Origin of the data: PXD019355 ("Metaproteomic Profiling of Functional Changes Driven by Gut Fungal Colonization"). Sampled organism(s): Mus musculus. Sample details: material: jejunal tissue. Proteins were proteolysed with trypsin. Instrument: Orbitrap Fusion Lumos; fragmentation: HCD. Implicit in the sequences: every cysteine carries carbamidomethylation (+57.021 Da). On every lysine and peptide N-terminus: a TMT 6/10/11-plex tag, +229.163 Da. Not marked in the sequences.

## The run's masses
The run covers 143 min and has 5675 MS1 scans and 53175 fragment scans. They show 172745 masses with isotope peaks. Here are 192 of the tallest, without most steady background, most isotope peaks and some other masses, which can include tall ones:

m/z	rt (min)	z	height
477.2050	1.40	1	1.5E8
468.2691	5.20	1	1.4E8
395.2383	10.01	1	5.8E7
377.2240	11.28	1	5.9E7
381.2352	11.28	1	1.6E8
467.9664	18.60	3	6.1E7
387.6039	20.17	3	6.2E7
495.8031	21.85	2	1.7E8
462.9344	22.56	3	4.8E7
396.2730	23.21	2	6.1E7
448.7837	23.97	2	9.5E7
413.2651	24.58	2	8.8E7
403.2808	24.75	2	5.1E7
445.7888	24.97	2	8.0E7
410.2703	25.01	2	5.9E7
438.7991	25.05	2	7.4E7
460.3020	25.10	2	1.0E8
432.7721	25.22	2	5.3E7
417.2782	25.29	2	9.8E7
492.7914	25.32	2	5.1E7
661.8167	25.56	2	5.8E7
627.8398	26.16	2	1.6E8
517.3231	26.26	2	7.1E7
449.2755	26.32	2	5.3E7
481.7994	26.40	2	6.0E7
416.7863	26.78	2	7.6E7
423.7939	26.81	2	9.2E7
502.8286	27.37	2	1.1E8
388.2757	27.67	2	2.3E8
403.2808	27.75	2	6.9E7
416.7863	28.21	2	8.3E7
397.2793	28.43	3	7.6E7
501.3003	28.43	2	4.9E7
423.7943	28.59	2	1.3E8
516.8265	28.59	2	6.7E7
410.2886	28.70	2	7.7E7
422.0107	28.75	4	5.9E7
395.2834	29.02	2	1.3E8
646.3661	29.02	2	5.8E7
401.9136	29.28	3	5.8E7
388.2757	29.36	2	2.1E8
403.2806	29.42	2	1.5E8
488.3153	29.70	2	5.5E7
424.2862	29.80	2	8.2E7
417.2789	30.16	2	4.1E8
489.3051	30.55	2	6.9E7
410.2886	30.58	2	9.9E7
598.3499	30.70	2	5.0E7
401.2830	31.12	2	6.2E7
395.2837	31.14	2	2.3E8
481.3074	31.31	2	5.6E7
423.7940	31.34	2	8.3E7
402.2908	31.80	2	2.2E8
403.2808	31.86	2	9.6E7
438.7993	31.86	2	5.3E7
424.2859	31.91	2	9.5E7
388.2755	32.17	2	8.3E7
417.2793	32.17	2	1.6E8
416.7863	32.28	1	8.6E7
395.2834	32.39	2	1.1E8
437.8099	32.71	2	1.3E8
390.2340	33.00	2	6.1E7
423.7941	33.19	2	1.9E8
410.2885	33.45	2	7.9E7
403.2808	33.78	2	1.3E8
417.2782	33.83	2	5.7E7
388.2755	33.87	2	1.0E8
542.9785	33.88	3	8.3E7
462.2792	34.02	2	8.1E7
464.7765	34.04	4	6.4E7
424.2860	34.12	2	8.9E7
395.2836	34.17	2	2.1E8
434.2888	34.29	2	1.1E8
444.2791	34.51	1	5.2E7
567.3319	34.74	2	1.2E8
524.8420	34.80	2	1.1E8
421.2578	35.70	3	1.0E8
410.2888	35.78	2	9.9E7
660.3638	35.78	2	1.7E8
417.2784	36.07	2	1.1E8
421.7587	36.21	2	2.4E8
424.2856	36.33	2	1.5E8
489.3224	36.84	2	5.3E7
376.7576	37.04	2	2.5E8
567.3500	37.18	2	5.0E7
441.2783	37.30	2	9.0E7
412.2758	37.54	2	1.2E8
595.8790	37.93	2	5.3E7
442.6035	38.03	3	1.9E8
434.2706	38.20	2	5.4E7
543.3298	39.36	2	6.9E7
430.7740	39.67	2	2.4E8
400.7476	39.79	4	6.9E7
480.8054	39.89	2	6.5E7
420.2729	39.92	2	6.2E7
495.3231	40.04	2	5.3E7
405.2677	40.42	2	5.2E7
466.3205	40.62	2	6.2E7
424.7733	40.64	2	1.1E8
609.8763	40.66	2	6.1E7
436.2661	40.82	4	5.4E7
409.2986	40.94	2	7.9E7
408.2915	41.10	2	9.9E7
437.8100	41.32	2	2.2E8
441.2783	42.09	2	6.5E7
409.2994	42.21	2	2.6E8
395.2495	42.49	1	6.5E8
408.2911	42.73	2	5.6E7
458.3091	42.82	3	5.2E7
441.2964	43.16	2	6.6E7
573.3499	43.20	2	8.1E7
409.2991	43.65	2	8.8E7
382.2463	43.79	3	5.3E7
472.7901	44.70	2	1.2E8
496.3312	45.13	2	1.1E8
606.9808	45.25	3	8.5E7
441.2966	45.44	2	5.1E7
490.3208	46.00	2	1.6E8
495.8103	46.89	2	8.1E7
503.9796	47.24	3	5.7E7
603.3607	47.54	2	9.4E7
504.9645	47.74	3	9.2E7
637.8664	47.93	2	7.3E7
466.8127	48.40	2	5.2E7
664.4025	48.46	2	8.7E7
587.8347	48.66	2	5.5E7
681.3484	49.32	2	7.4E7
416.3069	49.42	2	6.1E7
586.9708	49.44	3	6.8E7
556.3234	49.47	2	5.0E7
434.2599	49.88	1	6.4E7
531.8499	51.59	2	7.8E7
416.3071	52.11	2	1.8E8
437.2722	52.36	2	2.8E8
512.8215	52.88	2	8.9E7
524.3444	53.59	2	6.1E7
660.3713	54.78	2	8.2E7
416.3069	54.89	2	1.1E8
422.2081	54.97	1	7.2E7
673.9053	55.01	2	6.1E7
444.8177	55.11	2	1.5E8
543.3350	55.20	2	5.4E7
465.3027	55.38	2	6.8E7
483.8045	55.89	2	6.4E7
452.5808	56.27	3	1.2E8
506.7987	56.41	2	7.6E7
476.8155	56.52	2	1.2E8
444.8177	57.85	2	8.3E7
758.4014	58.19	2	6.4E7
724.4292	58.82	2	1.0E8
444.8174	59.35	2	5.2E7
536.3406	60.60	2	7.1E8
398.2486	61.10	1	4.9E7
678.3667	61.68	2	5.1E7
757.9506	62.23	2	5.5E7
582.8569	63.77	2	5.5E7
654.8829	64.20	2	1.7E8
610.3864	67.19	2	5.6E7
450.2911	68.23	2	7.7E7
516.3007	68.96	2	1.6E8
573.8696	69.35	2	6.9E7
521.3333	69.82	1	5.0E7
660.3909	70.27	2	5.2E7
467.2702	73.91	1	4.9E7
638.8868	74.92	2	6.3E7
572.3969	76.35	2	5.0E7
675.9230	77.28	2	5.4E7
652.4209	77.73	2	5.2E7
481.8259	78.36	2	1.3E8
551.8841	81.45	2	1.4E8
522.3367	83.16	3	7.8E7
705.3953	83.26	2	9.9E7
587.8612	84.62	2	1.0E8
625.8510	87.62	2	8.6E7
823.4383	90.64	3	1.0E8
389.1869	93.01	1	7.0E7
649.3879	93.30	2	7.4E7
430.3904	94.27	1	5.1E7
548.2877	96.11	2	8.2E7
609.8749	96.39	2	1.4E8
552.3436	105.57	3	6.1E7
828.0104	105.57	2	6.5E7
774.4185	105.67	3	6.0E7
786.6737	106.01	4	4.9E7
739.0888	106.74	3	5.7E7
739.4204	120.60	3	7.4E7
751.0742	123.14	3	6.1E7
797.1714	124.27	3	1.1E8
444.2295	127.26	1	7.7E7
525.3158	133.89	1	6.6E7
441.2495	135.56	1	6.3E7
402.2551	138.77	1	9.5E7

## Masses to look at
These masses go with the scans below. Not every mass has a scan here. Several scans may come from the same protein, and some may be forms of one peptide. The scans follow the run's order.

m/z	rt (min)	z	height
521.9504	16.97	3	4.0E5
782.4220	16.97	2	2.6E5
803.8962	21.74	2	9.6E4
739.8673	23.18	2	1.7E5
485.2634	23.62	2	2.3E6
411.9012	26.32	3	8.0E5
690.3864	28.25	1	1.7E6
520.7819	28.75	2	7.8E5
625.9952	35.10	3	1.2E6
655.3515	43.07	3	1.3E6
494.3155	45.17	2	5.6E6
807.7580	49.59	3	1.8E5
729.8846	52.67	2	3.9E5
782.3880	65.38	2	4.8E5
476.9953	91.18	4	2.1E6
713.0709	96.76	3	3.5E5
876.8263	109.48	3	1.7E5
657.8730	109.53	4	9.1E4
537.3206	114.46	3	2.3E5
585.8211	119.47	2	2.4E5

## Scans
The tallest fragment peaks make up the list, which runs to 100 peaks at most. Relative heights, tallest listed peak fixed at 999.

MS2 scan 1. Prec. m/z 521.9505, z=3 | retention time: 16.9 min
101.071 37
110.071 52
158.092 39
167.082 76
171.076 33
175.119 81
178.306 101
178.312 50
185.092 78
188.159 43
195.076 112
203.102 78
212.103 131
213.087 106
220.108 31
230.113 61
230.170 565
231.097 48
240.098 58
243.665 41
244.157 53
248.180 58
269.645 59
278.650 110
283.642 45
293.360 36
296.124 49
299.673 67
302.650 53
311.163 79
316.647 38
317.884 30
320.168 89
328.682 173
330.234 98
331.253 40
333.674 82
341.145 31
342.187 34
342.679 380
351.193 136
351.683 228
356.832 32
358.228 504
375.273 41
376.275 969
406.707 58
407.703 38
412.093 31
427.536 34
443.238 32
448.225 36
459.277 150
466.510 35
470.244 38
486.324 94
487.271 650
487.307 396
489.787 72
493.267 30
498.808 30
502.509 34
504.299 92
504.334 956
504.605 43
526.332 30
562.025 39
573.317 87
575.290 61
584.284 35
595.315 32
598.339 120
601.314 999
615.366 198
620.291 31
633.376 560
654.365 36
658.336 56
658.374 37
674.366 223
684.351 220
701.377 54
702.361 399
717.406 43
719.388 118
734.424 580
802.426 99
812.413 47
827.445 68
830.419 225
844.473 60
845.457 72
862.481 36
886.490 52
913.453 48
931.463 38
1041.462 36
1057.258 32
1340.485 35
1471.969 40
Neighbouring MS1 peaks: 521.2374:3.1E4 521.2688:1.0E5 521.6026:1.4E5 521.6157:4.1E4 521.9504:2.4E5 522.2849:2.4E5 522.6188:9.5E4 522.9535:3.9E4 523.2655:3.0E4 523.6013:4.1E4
Assignment: QENTQTEQK [99%]
Peak labels: b3 (601.314), y1 (376.275), y2 (504.334), b2 (487.271), y4 (734.424), intact tag (230.170), y3 (633.376), b1 (358.228), b4 (702.361), y2-NH3 (487.307), b5 (830.419), a4 (674.366), b4-H2O (684.351), y3-H2O (615.366), a2 (459.277), internal TQ-H2O (212.103), internal TE-H2O (213.087), a5 (802.426), a1 (330.234), y2-H2O (486.324), a3 (573.317), internal TE-CO (203.102), y5-NH3 (845.457), internal TQ (230.113), y5-H2O (844.473), y2-NH3(2+) (244.157), internal TE (231.097), b6-H2O (913.453), b5-H2O (812.413), b2-NH3 (470.244), b6 (931.463), imm Q (101.071), y5 (862.481), b3-NH3 (584.284)

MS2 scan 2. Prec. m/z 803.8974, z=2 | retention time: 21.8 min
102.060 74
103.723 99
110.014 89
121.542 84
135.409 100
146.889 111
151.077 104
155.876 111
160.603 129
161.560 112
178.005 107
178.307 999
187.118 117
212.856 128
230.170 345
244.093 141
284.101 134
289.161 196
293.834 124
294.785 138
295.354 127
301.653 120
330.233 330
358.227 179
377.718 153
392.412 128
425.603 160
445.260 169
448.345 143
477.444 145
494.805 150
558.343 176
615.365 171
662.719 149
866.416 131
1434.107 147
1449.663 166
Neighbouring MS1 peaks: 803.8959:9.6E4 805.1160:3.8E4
Assignment: QSIGTENTEENR [75%]
Peak labels: intact tag (230.170), a1 (330.233), y2 (289.161), b1 (358.227), b3 (558.343), b4 (615.365), b2 (445.260)

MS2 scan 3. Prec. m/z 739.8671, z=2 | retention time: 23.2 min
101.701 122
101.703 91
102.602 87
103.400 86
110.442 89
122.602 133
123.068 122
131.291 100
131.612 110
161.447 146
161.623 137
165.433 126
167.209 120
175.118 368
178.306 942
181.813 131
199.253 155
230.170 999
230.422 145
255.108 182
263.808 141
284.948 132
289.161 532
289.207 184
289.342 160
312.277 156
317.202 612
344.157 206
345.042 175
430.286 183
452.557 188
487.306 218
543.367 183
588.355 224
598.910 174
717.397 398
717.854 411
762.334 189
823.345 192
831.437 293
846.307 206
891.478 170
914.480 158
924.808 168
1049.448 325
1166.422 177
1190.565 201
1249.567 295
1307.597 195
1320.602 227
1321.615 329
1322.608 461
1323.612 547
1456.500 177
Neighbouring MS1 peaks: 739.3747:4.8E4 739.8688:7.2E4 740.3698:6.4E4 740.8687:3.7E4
Assignment: SIGTENTEENR [99%]
Peak labels: intact tag (230.170), b1 (317.202), y2 (289.161), b5 (717.397), y1 (175.118), y9 (1049.448), b6 (831.437), b4 (588.355), b3 (487.306), b9 (1190.565), y6 (762.334), a1 (289.207), b2 (430.286), b7-H2O (914.480)

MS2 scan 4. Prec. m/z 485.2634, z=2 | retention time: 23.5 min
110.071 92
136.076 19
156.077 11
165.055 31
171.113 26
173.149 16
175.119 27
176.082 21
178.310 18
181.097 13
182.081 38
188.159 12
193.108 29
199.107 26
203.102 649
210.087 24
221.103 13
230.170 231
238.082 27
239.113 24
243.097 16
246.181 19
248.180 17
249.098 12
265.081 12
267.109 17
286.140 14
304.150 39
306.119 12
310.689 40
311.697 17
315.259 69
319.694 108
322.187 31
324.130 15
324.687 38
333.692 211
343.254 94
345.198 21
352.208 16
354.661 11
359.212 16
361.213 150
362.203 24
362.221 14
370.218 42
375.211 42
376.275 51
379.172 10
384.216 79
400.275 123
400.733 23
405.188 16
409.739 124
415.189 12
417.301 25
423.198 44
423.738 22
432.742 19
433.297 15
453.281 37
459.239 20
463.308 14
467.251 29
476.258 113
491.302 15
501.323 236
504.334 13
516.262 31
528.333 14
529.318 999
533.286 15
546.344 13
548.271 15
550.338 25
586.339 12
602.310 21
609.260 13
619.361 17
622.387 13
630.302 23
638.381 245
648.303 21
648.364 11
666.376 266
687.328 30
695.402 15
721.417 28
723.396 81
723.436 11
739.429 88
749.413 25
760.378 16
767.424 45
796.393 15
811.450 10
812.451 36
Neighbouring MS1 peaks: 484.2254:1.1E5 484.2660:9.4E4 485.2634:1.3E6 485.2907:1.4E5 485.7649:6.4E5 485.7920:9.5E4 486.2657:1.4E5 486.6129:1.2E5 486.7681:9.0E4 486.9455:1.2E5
Assignment: IGEHTPS [95%]
Peak labels: b3 (529.318), y2 (203.102), b4 (666.376), a4 (638.381), a3 (501.323), intact tag (230.170), b4(2+) (333.692), b2 (400.275), prec-H2O(2+) (476.258), b1 (343.254), imm H (110.071), a5 (739.429), b5(2+) (384.216), a1 (315.259), b5 (767.424), y4-H2O (423.198), b5-H2O(2+) (375.211), y3 (304.150), b4-H2O(2+) (324.687), internal TP-CO (171.113), internal TP (199.107), b5-H2O (749.413), internal HT (239.113), b6-H2O(2+) (423.738), b6(2+) (432.742), internal EH (267.109), internal GEH (324.130), y3-H2O (286.140), y6-H2O (609.260), internal TP-H2O (181.097), internal HT-H2O (221.103), internal EH-H2O (249.098), internal GEH-H2O (306.119), b4-H2O (648.364)

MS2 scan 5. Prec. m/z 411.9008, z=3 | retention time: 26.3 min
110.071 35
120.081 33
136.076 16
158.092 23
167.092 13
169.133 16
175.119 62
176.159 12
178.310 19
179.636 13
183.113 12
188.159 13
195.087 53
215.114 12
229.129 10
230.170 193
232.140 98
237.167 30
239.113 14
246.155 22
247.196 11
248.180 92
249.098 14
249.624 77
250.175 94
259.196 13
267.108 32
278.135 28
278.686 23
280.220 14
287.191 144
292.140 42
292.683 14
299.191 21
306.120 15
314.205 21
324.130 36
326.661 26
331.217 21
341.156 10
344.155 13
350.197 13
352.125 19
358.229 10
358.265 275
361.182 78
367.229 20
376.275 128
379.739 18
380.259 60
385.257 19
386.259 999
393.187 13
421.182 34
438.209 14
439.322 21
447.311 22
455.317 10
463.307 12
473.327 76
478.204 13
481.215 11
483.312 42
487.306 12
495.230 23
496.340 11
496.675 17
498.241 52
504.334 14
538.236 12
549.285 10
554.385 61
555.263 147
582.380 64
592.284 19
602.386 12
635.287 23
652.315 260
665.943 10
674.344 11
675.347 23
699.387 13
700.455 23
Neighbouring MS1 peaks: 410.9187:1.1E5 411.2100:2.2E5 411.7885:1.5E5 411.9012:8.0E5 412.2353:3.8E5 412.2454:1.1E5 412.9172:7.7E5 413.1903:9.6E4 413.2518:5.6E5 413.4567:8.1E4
Assignment: GVPVPGHEGR [99%]
Peak labels: b2 (386.259), a2 (358.265), y6 (652.315), intact tag (230.170), y5 (555.263), b1 (287.191), y2 (232.140), y3 (361.182), y4(2+) (249.624), b4 (582.380), y1 (175.119), a4 (554.385), internal GH (195.087), y4 (498.241), b3 (483.312), internal PGH (292.140), internal GHE (324.130), imm H (110.071), internal PGHE (421.182), internal HE (267.108), y5(2+) (278.135), y6(2+) (326.661), y1-NH3 (158.092), y6-NH3 (635.287), internal GHE-H2O (306.120), internal HE-CO (239.113), internal HE-H2O (249.098), a1 (259.196), y3-NH3 (344.155), internal GH-CO (167.092), internal PGHEG (478.204), y5-NH3 (538.236), y2-NH3 (215.114), y4-NH3 (481.215), a3 (455.317)

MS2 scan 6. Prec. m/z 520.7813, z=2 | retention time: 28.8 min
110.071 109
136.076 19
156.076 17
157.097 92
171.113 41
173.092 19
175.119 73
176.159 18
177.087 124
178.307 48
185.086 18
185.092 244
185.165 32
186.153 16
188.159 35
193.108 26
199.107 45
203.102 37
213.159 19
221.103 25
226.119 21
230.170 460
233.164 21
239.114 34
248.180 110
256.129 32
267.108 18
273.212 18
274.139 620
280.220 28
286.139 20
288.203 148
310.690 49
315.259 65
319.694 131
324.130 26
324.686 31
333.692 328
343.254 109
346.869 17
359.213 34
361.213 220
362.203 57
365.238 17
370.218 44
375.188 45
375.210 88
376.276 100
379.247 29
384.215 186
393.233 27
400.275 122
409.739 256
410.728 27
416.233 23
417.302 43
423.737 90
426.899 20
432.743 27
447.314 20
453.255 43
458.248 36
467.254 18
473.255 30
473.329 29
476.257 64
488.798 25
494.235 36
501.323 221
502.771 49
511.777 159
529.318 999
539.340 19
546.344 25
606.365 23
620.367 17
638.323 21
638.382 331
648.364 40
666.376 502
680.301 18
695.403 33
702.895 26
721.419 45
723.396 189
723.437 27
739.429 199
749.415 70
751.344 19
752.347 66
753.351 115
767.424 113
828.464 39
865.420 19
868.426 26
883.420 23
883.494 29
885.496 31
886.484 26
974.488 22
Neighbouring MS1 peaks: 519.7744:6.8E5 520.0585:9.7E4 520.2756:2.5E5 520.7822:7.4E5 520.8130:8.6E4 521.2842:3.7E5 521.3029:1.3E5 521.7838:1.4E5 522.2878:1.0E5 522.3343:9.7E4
Against scan 4, this peptide measures about 71.04 Da heavier. The peaks in common include that scan's b1, b2, b3, b4, b4(2+), b5, b5(2+) and b6(2+). Shifted by that mass: that scan's y2 to 274.139 (y3 here), y3 to 375.188 (y4 here).
Assignment: IGEHTPSA [99%]
Peak labels: b3 (529.318), y3 (274.139), b4 (666.376), intact tag (230.170), a4 (638.382), b4(2+) (333.692), internal PS (185.092), a3 (501.323), a5 (739.429), b5(2+) (384.215), prec-H2O(2+) (511.777), y2 (177.087), b2 (400.275), b5 (767.424), imm H (110.071), b1 (343.254), internal PS-CO (157.097), b6-H2O(2+) (423.737), b5-H2O(2+) (375.210), b5-H2O (749.415), a1 (315.259), b7(2+) (476.257), y4 (375.188), internal TP (199.107), internal TP-CO (171.113), b4-H2O (648.364), y5-H2O (494.235), internal HT (239.114), y3-H2O (256.129), b4-H2O(2+) (324.686), b6(2+) (432.743), internal GEH (324.130), internal HT-H2O (221.103), internal TPS (286.139), b7-H2O(2+) (467.254), y7-H2O (680.301), internal EH (267.108)

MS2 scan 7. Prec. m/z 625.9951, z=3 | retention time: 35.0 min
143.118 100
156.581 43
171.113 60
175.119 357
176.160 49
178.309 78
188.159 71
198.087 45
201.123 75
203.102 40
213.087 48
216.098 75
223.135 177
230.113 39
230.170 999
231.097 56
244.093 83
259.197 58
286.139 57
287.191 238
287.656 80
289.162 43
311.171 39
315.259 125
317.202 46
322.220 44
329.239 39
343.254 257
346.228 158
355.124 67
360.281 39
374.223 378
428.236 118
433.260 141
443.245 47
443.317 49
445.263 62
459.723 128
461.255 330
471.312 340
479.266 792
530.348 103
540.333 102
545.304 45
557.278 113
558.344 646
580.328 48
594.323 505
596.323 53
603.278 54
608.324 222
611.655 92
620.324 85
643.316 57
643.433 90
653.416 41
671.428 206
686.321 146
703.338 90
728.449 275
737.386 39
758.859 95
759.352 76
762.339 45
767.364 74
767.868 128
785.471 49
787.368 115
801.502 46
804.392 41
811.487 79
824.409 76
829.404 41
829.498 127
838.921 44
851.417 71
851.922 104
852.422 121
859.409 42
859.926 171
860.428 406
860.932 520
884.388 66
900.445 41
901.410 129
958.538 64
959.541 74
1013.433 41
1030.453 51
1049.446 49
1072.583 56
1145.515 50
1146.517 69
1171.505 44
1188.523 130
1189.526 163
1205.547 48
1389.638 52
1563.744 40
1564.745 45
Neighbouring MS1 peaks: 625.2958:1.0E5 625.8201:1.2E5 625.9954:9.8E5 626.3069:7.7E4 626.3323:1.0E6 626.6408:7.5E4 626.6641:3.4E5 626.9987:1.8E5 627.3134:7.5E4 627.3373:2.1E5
Assignment: LQSIGTENTEENRR [99%]
Peak labels: intact tag (230.170), b3 (558.344), y1 (175.119), b2 (471.312), b5 (728.449), b1 (343.254), b4 (671.428), y3(2+) (223.135), y10-NH3 13C (1189.526), y5-NH3 (686.321), y10-NH3 (1188.523), y7-NH3 (901.410), y13(2+) 13C (767.868), y7(2+) (459.723), b6 (829.498), a1 (315.259), y3-NH3 (428.236), y6-NH3 (787.368), y4-NH3 (557.278), a3 (530.348), b3-H2O (540.333), y13-NH3(2+) (758.859), a4 (643.433), prec-NH3(3+) (620.324), y4(2+) (287.656), b6-H2O (811.487), b7 13C (959.541), y13(2+) (767.364), b7 (958.538), y3 (445.263), b8 (1072.583), y10(2+) (603.278), y8-NH3 (1030.453), a2 (443.317), y10 (1205.547), a6 (801.502), y6 (804.392), b4-H2O (653.416)

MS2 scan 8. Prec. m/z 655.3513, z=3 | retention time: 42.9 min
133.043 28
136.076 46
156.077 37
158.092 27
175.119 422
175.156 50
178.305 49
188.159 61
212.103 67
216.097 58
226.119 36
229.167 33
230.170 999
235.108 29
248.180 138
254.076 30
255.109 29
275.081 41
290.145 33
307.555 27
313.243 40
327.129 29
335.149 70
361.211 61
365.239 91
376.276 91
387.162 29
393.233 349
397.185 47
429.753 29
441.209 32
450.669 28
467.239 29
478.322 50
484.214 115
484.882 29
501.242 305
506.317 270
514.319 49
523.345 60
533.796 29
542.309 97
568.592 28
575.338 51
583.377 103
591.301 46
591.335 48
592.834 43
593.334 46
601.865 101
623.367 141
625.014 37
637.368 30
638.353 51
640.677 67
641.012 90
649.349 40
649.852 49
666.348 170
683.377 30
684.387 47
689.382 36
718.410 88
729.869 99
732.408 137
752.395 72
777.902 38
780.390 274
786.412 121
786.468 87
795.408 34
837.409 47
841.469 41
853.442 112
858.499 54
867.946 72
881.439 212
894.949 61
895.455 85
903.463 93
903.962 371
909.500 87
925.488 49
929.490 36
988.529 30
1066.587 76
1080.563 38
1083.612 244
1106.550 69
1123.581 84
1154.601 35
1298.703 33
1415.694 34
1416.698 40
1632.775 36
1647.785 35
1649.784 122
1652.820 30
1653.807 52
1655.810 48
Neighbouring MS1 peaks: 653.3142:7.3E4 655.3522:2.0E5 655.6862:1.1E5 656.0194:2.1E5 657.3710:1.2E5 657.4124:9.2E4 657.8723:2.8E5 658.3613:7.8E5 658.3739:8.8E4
Assignment: YLCNTPQKPNDR [99%]
Peak labels: intact tag (230.170), y1 (175.119), b1 (393.233), y4 (501.242), b4 (780.390), b2 (506.317), y7 (1083.612), b5 (881.439), b3 (666.348), b8(2+) (732.408), y11(2+) (786.412), y4-NH3 (484.214), a5 (853.442), internal PQK (583.377), y10(2+) (729.869), y7(2+) (542.309), a1 (365.239), internal PQKPND (909.500), y7-NH3 (1066.587), a4 (752.395), b7 (1106.550), internal PN (212.103), internal NT (216.097), y5 (858.499), a3 (638.353), a2 (478.322), y9(2+) (649.852), internal KPND (684.387), imm Y (136.076), y8(2+) 13C (593.334), y8(2+) (592.834), internal CN (275.081), y5-NH3 (841.469), prec-H2O(3+) (649.349), y11-NH3(2+) (777.902), internal PQ (226.119), y2 (290.145), y9 (1298.703), internal NTPQ (441.209), y5(2+) (429.753), internal PND (327.129), y7-NH3(2+) (533.796), y3-NH3 (387.162), imm C(cam) (133.043), y1-NH3 (158.092)

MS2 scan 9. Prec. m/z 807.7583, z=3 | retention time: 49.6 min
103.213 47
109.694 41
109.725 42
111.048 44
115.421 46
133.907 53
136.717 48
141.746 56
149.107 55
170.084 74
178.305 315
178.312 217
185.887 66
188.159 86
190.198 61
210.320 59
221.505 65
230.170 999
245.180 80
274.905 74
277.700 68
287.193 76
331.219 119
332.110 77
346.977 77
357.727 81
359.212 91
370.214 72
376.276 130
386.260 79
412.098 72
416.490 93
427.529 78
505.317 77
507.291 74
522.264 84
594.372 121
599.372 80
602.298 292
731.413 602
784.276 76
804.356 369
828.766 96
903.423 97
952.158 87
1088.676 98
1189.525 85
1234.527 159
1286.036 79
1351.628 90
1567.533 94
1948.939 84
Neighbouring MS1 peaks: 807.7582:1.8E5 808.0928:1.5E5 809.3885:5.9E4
Assignment: EQDSDVSEDVKPEEK [99%]
Peak labels: intact tag (230.170), y4 (731.413), b5 (804.356), b3 (602.298), b9 (1234.527), y1 (376.276), y6(2+) (594.372), a1 (331.219), y5 (1088.676), b6 (903.423), b1 (359.212), internal SED (332.110), y2 (505.317)

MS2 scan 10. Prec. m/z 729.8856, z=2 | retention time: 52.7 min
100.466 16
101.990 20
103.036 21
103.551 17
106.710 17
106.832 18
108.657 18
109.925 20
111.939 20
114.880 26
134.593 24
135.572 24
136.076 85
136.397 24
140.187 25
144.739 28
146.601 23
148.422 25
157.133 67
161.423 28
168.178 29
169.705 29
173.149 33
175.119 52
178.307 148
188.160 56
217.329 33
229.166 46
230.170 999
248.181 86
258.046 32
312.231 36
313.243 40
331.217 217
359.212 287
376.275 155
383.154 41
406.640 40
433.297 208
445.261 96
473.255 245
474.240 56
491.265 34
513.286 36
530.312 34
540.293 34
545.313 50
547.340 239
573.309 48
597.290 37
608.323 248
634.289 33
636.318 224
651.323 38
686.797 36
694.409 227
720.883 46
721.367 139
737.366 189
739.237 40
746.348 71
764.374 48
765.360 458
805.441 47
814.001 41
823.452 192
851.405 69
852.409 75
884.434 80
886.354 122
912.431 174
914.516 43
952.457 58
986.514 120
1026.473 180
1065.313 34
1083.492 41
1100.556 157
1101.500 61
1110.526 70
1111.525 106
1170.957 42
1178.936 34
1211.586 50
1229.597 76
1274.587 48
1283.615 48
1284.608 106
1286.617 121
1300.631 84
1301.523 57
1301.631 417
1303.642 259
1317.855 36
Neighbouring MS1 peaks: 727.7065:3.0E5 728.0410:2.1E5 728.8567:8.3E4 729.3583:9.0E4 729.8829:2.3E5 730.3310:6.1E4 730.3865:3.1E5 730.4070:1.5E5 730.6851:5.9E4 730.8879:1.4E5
Assignment: ENYEFNGK [99%]
Peak labels: intact tag (230.170), b4 (765.360), b1 (359.212), a3 (608.323), b2 (473.255), y3 (547.340), y4 (694.409), b3 (636.318), a1 (331.217), y2 (433.297), y5 (823.452), a4 (737.366), b6 (1026.473), b5 (912.431), y7 (1100.556), y1 (376.275), prec-NH3(2+) (721.367), y6 (986.514), a2 (445.261), imm Y (136.076), a5 (884.434), y5-H2O (805.441), prec-H2O(2+) (720.883), b7 (1083.492), y3-NH3 (530.312)

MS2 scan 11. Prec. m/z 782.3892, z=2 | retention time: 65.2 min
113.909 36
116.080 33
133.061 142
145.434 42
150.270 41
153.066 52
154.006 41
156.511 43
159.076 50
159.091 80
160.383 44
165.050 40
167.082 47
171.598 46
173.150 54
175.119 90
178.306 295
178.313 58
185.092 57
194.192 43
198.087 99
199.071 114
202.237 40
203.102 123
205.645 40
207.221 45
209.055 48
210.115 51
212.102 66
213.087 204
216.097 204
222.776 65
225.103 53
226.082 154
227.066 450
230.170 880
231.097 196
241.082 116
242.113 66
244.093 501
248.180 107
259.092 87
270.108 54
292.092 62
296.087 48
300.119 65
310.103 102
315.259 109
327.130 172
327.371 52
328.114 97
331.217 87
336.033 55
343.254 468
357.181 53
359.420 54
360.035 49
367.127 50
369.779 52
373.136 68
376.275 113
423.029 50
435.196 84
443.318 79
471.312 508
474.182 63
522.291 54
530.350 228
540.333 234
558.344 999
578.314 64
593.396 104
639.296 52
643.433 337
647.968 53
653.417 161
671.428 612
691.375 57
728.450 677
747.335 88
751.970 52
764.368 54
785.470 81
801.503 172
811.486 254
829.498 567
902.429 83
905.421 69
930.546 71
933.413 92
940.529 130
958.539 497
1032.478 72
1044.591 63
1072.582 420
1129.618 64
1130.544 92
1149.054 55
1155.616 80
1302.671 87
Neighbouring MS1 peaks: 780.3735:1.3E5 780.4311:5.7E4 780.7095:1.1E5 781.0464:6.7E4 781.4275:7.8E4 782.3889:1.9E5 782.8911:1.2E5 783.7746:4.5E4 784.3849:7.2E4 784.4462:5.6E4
Compared with scan 7, the neutral mass is about 312.20 Da lighter. Recurring here: scan 7's b1, b2, b3, b4, b5, b6, b7 and b8. Moved by the same mass: scan 7's y3 to 133.061 (y1 here).
Assignment: LQSIGTENTEEN [99%]
Peak labels: b3 (558.344), intact tag (230.170), b5 (728.450), b4 (671.428), b6 (829.498), b2 (471.312), y2-H2O (244.093), b7 (958.539), b1 (343.254), b8 (1072.582), a4 (643.433), b6-H2O (811.486), b3-H2O (540.333), a3 (530.350), internal QS (216.097), internal TE-H2O (213.087), internal TE (231.097), a6 (801.503), b4-H2O (653.417), y1 (133.061), b7-H2O (940.529), internal TE-CO (203.102), internal EE-H2O (241.082), a1 (315.259), internal QS-H2O (198.087), internal EE (259.092), b10 (1302.671), b9-H2O (1155.616), a2 (443.318), a7 (930.546), y3-H2O (373.136), y4-H2O (474.182), a8 (1044.591), internal GT (159.076)

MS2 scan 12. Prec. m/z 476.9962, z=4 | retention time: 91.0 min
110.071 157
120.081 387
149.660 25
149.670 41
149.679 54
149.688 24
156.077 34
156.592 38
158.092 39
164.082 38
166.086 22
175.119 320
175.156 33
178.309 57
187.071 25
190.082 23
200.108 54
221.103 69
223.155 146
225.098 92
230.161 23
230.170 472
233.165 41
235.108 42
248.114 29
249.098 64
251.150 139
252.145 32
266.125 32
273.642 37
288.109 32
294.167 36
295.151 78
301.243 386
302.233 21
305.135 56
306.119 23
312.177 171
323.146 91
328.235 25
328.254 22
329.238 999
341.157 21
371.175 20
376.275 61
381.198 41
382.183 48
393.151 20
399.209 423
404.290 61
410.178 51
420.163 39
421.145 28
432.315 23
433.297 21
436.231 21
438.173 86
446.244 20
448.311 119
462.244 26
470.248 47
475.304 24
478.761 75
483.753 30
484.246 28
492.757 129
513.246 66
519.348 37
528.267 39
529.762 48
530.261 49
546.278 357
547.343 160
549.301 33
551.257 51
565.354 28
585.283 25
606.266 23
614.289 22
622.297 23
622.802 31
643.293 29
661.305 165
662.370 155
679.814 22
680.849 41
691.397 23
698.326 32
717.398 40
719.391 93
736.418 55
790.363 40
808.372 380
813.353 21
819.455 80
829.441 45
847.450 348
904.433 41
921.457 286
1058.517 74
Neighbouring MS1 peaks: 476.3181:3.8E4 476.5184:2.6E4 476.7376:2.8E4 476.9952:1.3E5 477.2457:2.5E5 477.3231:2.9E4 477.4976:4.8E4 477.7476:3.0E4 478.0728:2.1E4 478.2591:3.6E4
Assignment: unknown

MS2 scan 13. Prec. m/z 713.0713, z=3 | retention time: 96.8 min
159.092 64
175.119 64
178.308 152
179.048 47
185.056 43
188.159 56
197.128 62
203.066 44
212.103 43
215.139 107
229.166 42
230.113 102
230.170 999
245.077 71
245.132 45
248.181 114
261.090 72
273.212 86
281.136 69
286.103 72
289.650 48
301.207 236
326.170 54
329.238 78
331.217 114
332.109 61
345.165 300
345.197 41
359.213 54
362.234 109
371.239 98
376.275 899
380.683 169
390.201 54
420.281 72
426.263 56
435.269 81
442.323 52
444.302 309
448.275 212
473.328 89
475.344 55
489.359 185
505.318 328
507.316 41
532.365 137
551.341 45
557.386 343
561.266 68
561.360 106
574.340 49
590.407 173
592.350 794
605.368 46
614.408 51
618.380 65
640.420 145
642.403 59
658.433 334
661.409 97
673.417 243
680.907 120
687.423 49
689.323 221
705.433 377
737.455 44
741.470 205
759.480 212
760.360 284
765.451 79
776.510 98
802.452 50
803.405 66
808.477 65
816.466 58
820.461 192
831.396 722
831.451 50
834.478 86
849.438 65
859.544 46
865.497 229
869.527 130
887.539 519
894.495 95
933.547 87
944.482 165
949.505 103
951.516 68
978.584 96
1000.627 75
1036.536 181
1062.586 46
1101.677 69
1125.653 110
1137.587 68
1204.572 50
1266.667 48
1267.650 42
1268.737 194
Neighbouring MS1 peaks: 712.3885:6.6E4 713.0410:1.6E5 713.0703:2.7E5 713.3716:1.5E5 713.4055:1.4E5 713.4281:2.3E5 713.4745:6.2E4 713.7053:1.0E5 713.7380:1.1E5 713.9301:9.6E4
Assignment: TILTTQLTSDELSEK [99%]
Peak labels: intact tag (230.170), y1 (376.275), y3 (592.350), b6 (887.539), y4 (705.433), b3 (557.386), b4 (658.433), y2 (505.318), b2 (444.302), b5 (759.480), b5-H2O (741.470), y7 (1036.536), b4-H2O (640.420), b6-H2O (869.527), b1 (331.217), y6 (949.505), y5 (834.478), b7 (1000.627), b8 (1101.677), y8 (1137.587), internal SDE (332.109), y5-H2O (816.466), y4-H2O (687.423), y3-H2O (574.340), a6 (859.544)

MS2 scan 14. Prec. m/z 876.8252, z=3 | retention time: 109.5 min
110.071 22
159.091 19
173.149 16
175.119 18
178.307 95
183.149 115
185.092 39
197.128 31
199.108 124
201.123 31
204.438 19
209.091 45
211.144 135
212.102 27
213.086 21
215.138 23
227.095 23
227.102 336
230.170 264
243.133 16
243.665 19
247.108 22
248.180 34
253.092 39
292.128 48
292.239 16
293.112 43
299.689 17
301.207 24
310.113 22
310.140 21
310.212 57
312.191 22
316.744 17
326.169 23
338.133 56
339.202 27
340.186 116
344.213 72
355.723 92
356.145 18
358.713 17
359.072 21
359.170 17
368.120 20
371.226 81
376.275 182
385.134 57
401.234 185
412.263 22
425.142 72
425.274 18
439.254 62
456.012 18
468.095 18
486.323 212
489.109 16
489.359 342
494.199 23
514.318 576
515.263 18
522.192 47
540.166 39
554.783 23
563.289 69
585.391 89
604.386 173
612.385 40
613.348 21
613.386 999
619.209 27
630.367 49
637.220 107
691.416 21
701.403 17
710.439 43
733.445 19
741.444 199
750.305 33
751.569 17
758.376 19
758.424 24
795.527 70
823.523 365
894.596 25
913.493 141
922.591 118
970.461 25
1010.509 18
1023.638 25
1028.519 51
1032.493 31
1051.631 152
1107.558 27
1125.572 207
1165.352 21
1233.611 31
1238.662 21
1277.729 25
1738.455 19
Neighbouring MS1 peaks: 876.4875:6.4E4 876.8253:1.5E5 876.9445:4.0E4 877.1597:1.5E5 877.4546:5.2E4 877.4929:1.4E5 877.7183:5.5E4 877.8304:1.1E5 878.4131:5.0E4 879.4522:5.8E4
Assignment: NGIVPIVEPEILPDGDHDLK [99%]
Peak labels: b4 (613.386), b3 (514.318), b6 (823.523), y2 (489.359), internal EP (227.102), intact tag (230.170), a3 (486.323), y8 (1125.572), y4 (741.444), b2 (401.234), y1 (376.275), y3 (604.386), b8 (1051.631), y6 (913.493), internal PI (211.144), internal EP-CO (199.108), b7 (922.591), internal PEI (340.186), internal PI-CO (183.149), internal PDGDHD (637.220), a4 (585.391), y4(2+) (371.226), b1 (344.213), internal DGDH (425.142), a6 (795.527), y8(2+) (563.289), internal PIVE (439.254), internal PDGD (385.134), internal IVP (310.212), internal EPE-H2O (338.133), y7 (1028.519), internal PDGDH (522.192), internal EP-H2O (209.091), b5 (710.439), internal PD-CO (185.092), internal DH (253.092), internal VP (197.128), y8-H2O (1107.558), a7 (894.596), b10 (1277.729), a8 (1023.638), internal EI-CO (215.138), internal VEP (326.169), internal GDH (310.113), imm H (110.071), internal PD (213.086), y9 (1238.662), internal DHD (368.120), internal EPE (356.145), y7-H2O (1010.509), internal EI (243.133)

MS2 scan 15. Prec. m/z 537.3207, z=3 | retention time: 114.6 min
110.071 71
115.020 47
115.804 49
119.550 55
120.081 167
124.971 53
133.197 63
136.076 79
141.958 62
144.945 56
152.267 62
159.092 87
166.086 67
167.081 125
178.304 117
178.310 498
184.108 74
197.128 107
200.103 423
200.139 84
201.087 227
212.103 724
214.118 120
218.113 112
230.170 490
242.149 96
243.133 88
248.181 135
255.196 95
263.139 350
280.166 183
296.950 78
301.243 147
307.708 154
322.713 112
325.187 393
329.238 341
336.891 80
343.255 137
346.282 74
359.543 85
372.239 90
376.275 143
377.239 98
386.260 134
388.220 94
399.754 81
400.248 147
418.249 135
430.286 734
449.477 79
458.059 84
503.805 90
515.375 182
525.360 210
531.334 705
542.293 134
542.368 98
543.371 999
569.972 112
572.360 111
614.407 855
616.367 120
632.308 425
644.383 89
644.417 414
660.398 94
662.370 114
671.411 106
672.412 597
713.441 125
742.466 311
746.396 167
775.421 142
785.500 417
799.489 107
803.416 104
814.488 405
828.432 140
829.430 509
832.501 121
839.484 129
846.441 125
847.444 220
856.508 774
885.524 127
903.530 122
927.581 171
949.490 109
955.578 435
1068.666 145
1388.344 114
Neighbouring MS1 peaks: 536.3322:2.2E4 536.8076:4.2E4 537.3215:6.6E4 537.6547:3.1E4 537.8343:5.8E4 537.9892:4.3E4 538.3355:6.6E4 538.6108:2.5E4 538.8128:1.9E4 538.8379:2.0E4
Assignment: unassigned

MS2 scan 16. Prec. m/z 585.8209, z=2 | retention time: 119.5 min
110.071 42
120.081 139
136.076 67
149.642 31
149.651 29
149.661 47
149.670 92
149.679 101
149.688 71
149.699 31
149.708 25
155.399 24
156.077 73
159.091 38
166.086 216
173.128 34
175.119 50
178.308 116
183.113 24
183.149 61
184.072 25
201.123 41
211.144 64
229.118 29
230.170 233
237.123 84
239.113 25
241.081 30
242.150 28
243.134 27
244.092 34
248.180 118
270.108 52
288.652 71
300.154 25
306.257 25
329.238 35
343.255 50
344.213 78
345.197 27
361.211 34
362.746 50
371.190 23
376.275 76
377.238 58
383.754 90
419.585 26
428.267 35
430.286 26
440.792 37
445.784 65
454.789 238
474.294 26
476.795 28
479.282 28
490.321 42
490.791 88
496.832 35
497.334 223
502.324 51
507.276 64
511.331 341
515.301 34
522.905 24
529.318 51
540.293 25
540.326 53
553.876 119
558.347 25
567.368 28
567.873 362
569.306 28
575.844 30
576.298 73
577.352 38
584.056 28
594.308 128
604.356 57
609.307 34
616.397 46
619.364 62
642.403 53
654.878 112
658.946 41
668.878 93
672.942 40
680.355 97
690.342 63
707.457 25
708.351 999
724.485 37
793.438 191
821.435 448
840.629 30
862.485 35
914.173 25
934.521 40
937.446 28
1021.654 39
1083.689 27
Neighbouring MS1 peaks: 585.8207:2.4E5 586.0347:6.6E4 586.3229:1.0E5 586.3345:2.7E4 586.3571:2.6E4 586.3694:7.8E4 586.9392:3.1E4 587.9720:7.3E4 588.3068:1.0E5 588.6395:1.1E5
Assignment: NYSNLLAF [99%]
Peak labels: b4 (708.351), b5 (821.435), intact tag (230.170), y1 (166.086), a5 (793.438), imm F (120.081), b3 (594.308), a4 (680.355), y2 (237.123), b1 (344.213), b3-H2O (576.298), imm Y (136.076), b2 (507.276), b4-H2O (690.342), b6 (934.521), a2 (479.282)

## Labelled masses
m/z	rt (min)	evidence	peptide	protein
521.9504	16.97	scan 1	QENTQTEQK	Kif5b
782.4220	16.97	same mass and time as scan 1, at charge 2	QENTQTEQK	Kif5b
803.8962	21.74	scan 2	QSIGTENTEENR (uncertain)	Aldoa, if the peptide is right
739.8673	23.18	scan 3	SIGTENTEENR	Aldoa
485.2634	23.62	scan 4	IGEHTPS	Aldoa
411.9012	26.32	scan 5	GVPVPGHEGR	Slc27a2
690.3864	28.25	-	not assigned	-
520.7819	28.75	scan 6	IGEHTPSA	Aldoa
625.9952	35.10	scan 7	LQSIGTENTEENRR	Aldoa
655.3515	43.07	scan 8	YLCNTPQKPNDR	Slc27a2
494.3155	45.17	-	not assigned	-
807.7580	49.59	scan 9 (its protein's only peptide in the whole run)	EQDSDVSEDVKPEEK	Smarcc1 (rests on one peptide)
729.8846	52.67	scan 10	ENYEFNGK	Slc27a2
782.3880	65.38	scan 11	LQSIGTENTEEN	Aldoa
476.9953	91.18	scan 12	not assigned	-
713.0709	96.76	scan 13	TILTTQLTSDELSEK	Mtx2
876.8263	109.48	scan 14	NGIVPIVEPEILPDGDHDLK	Aldoa (or a close relative)
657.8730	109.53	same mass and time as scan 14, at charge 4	NGIVPIVEPEILPDGDHDLK	Aldoa (or a close relative)
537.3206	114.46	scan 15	not assigned	-
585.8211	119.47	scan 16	NYSNLLAF	Mtx2

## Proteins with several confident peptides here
- Scans 3, 4, 6, 7, 11 and 14: 6 peptides of Fructose-bisphosphate aldolase A (Aldoa, P05064). These scans cover residues 44-57, 154-161 and 181-200 of its 364 residues. 1 of the peptides could also come from a close relative. Scan 2 may belong here too.
- Scans 5, 8 and 10: 3 peptides of Long-chain fatty acid transport protein 2 (Slc27a2, O35488). These scans cover residues 318-329, 514-523 and 533-540 of its 620 residues.
- Scans 13 and 16: 2 peptides of Metaxin-2 (Mtx2, O88441). These scans cover residues 221-235 and 238-245 of its 263 residues.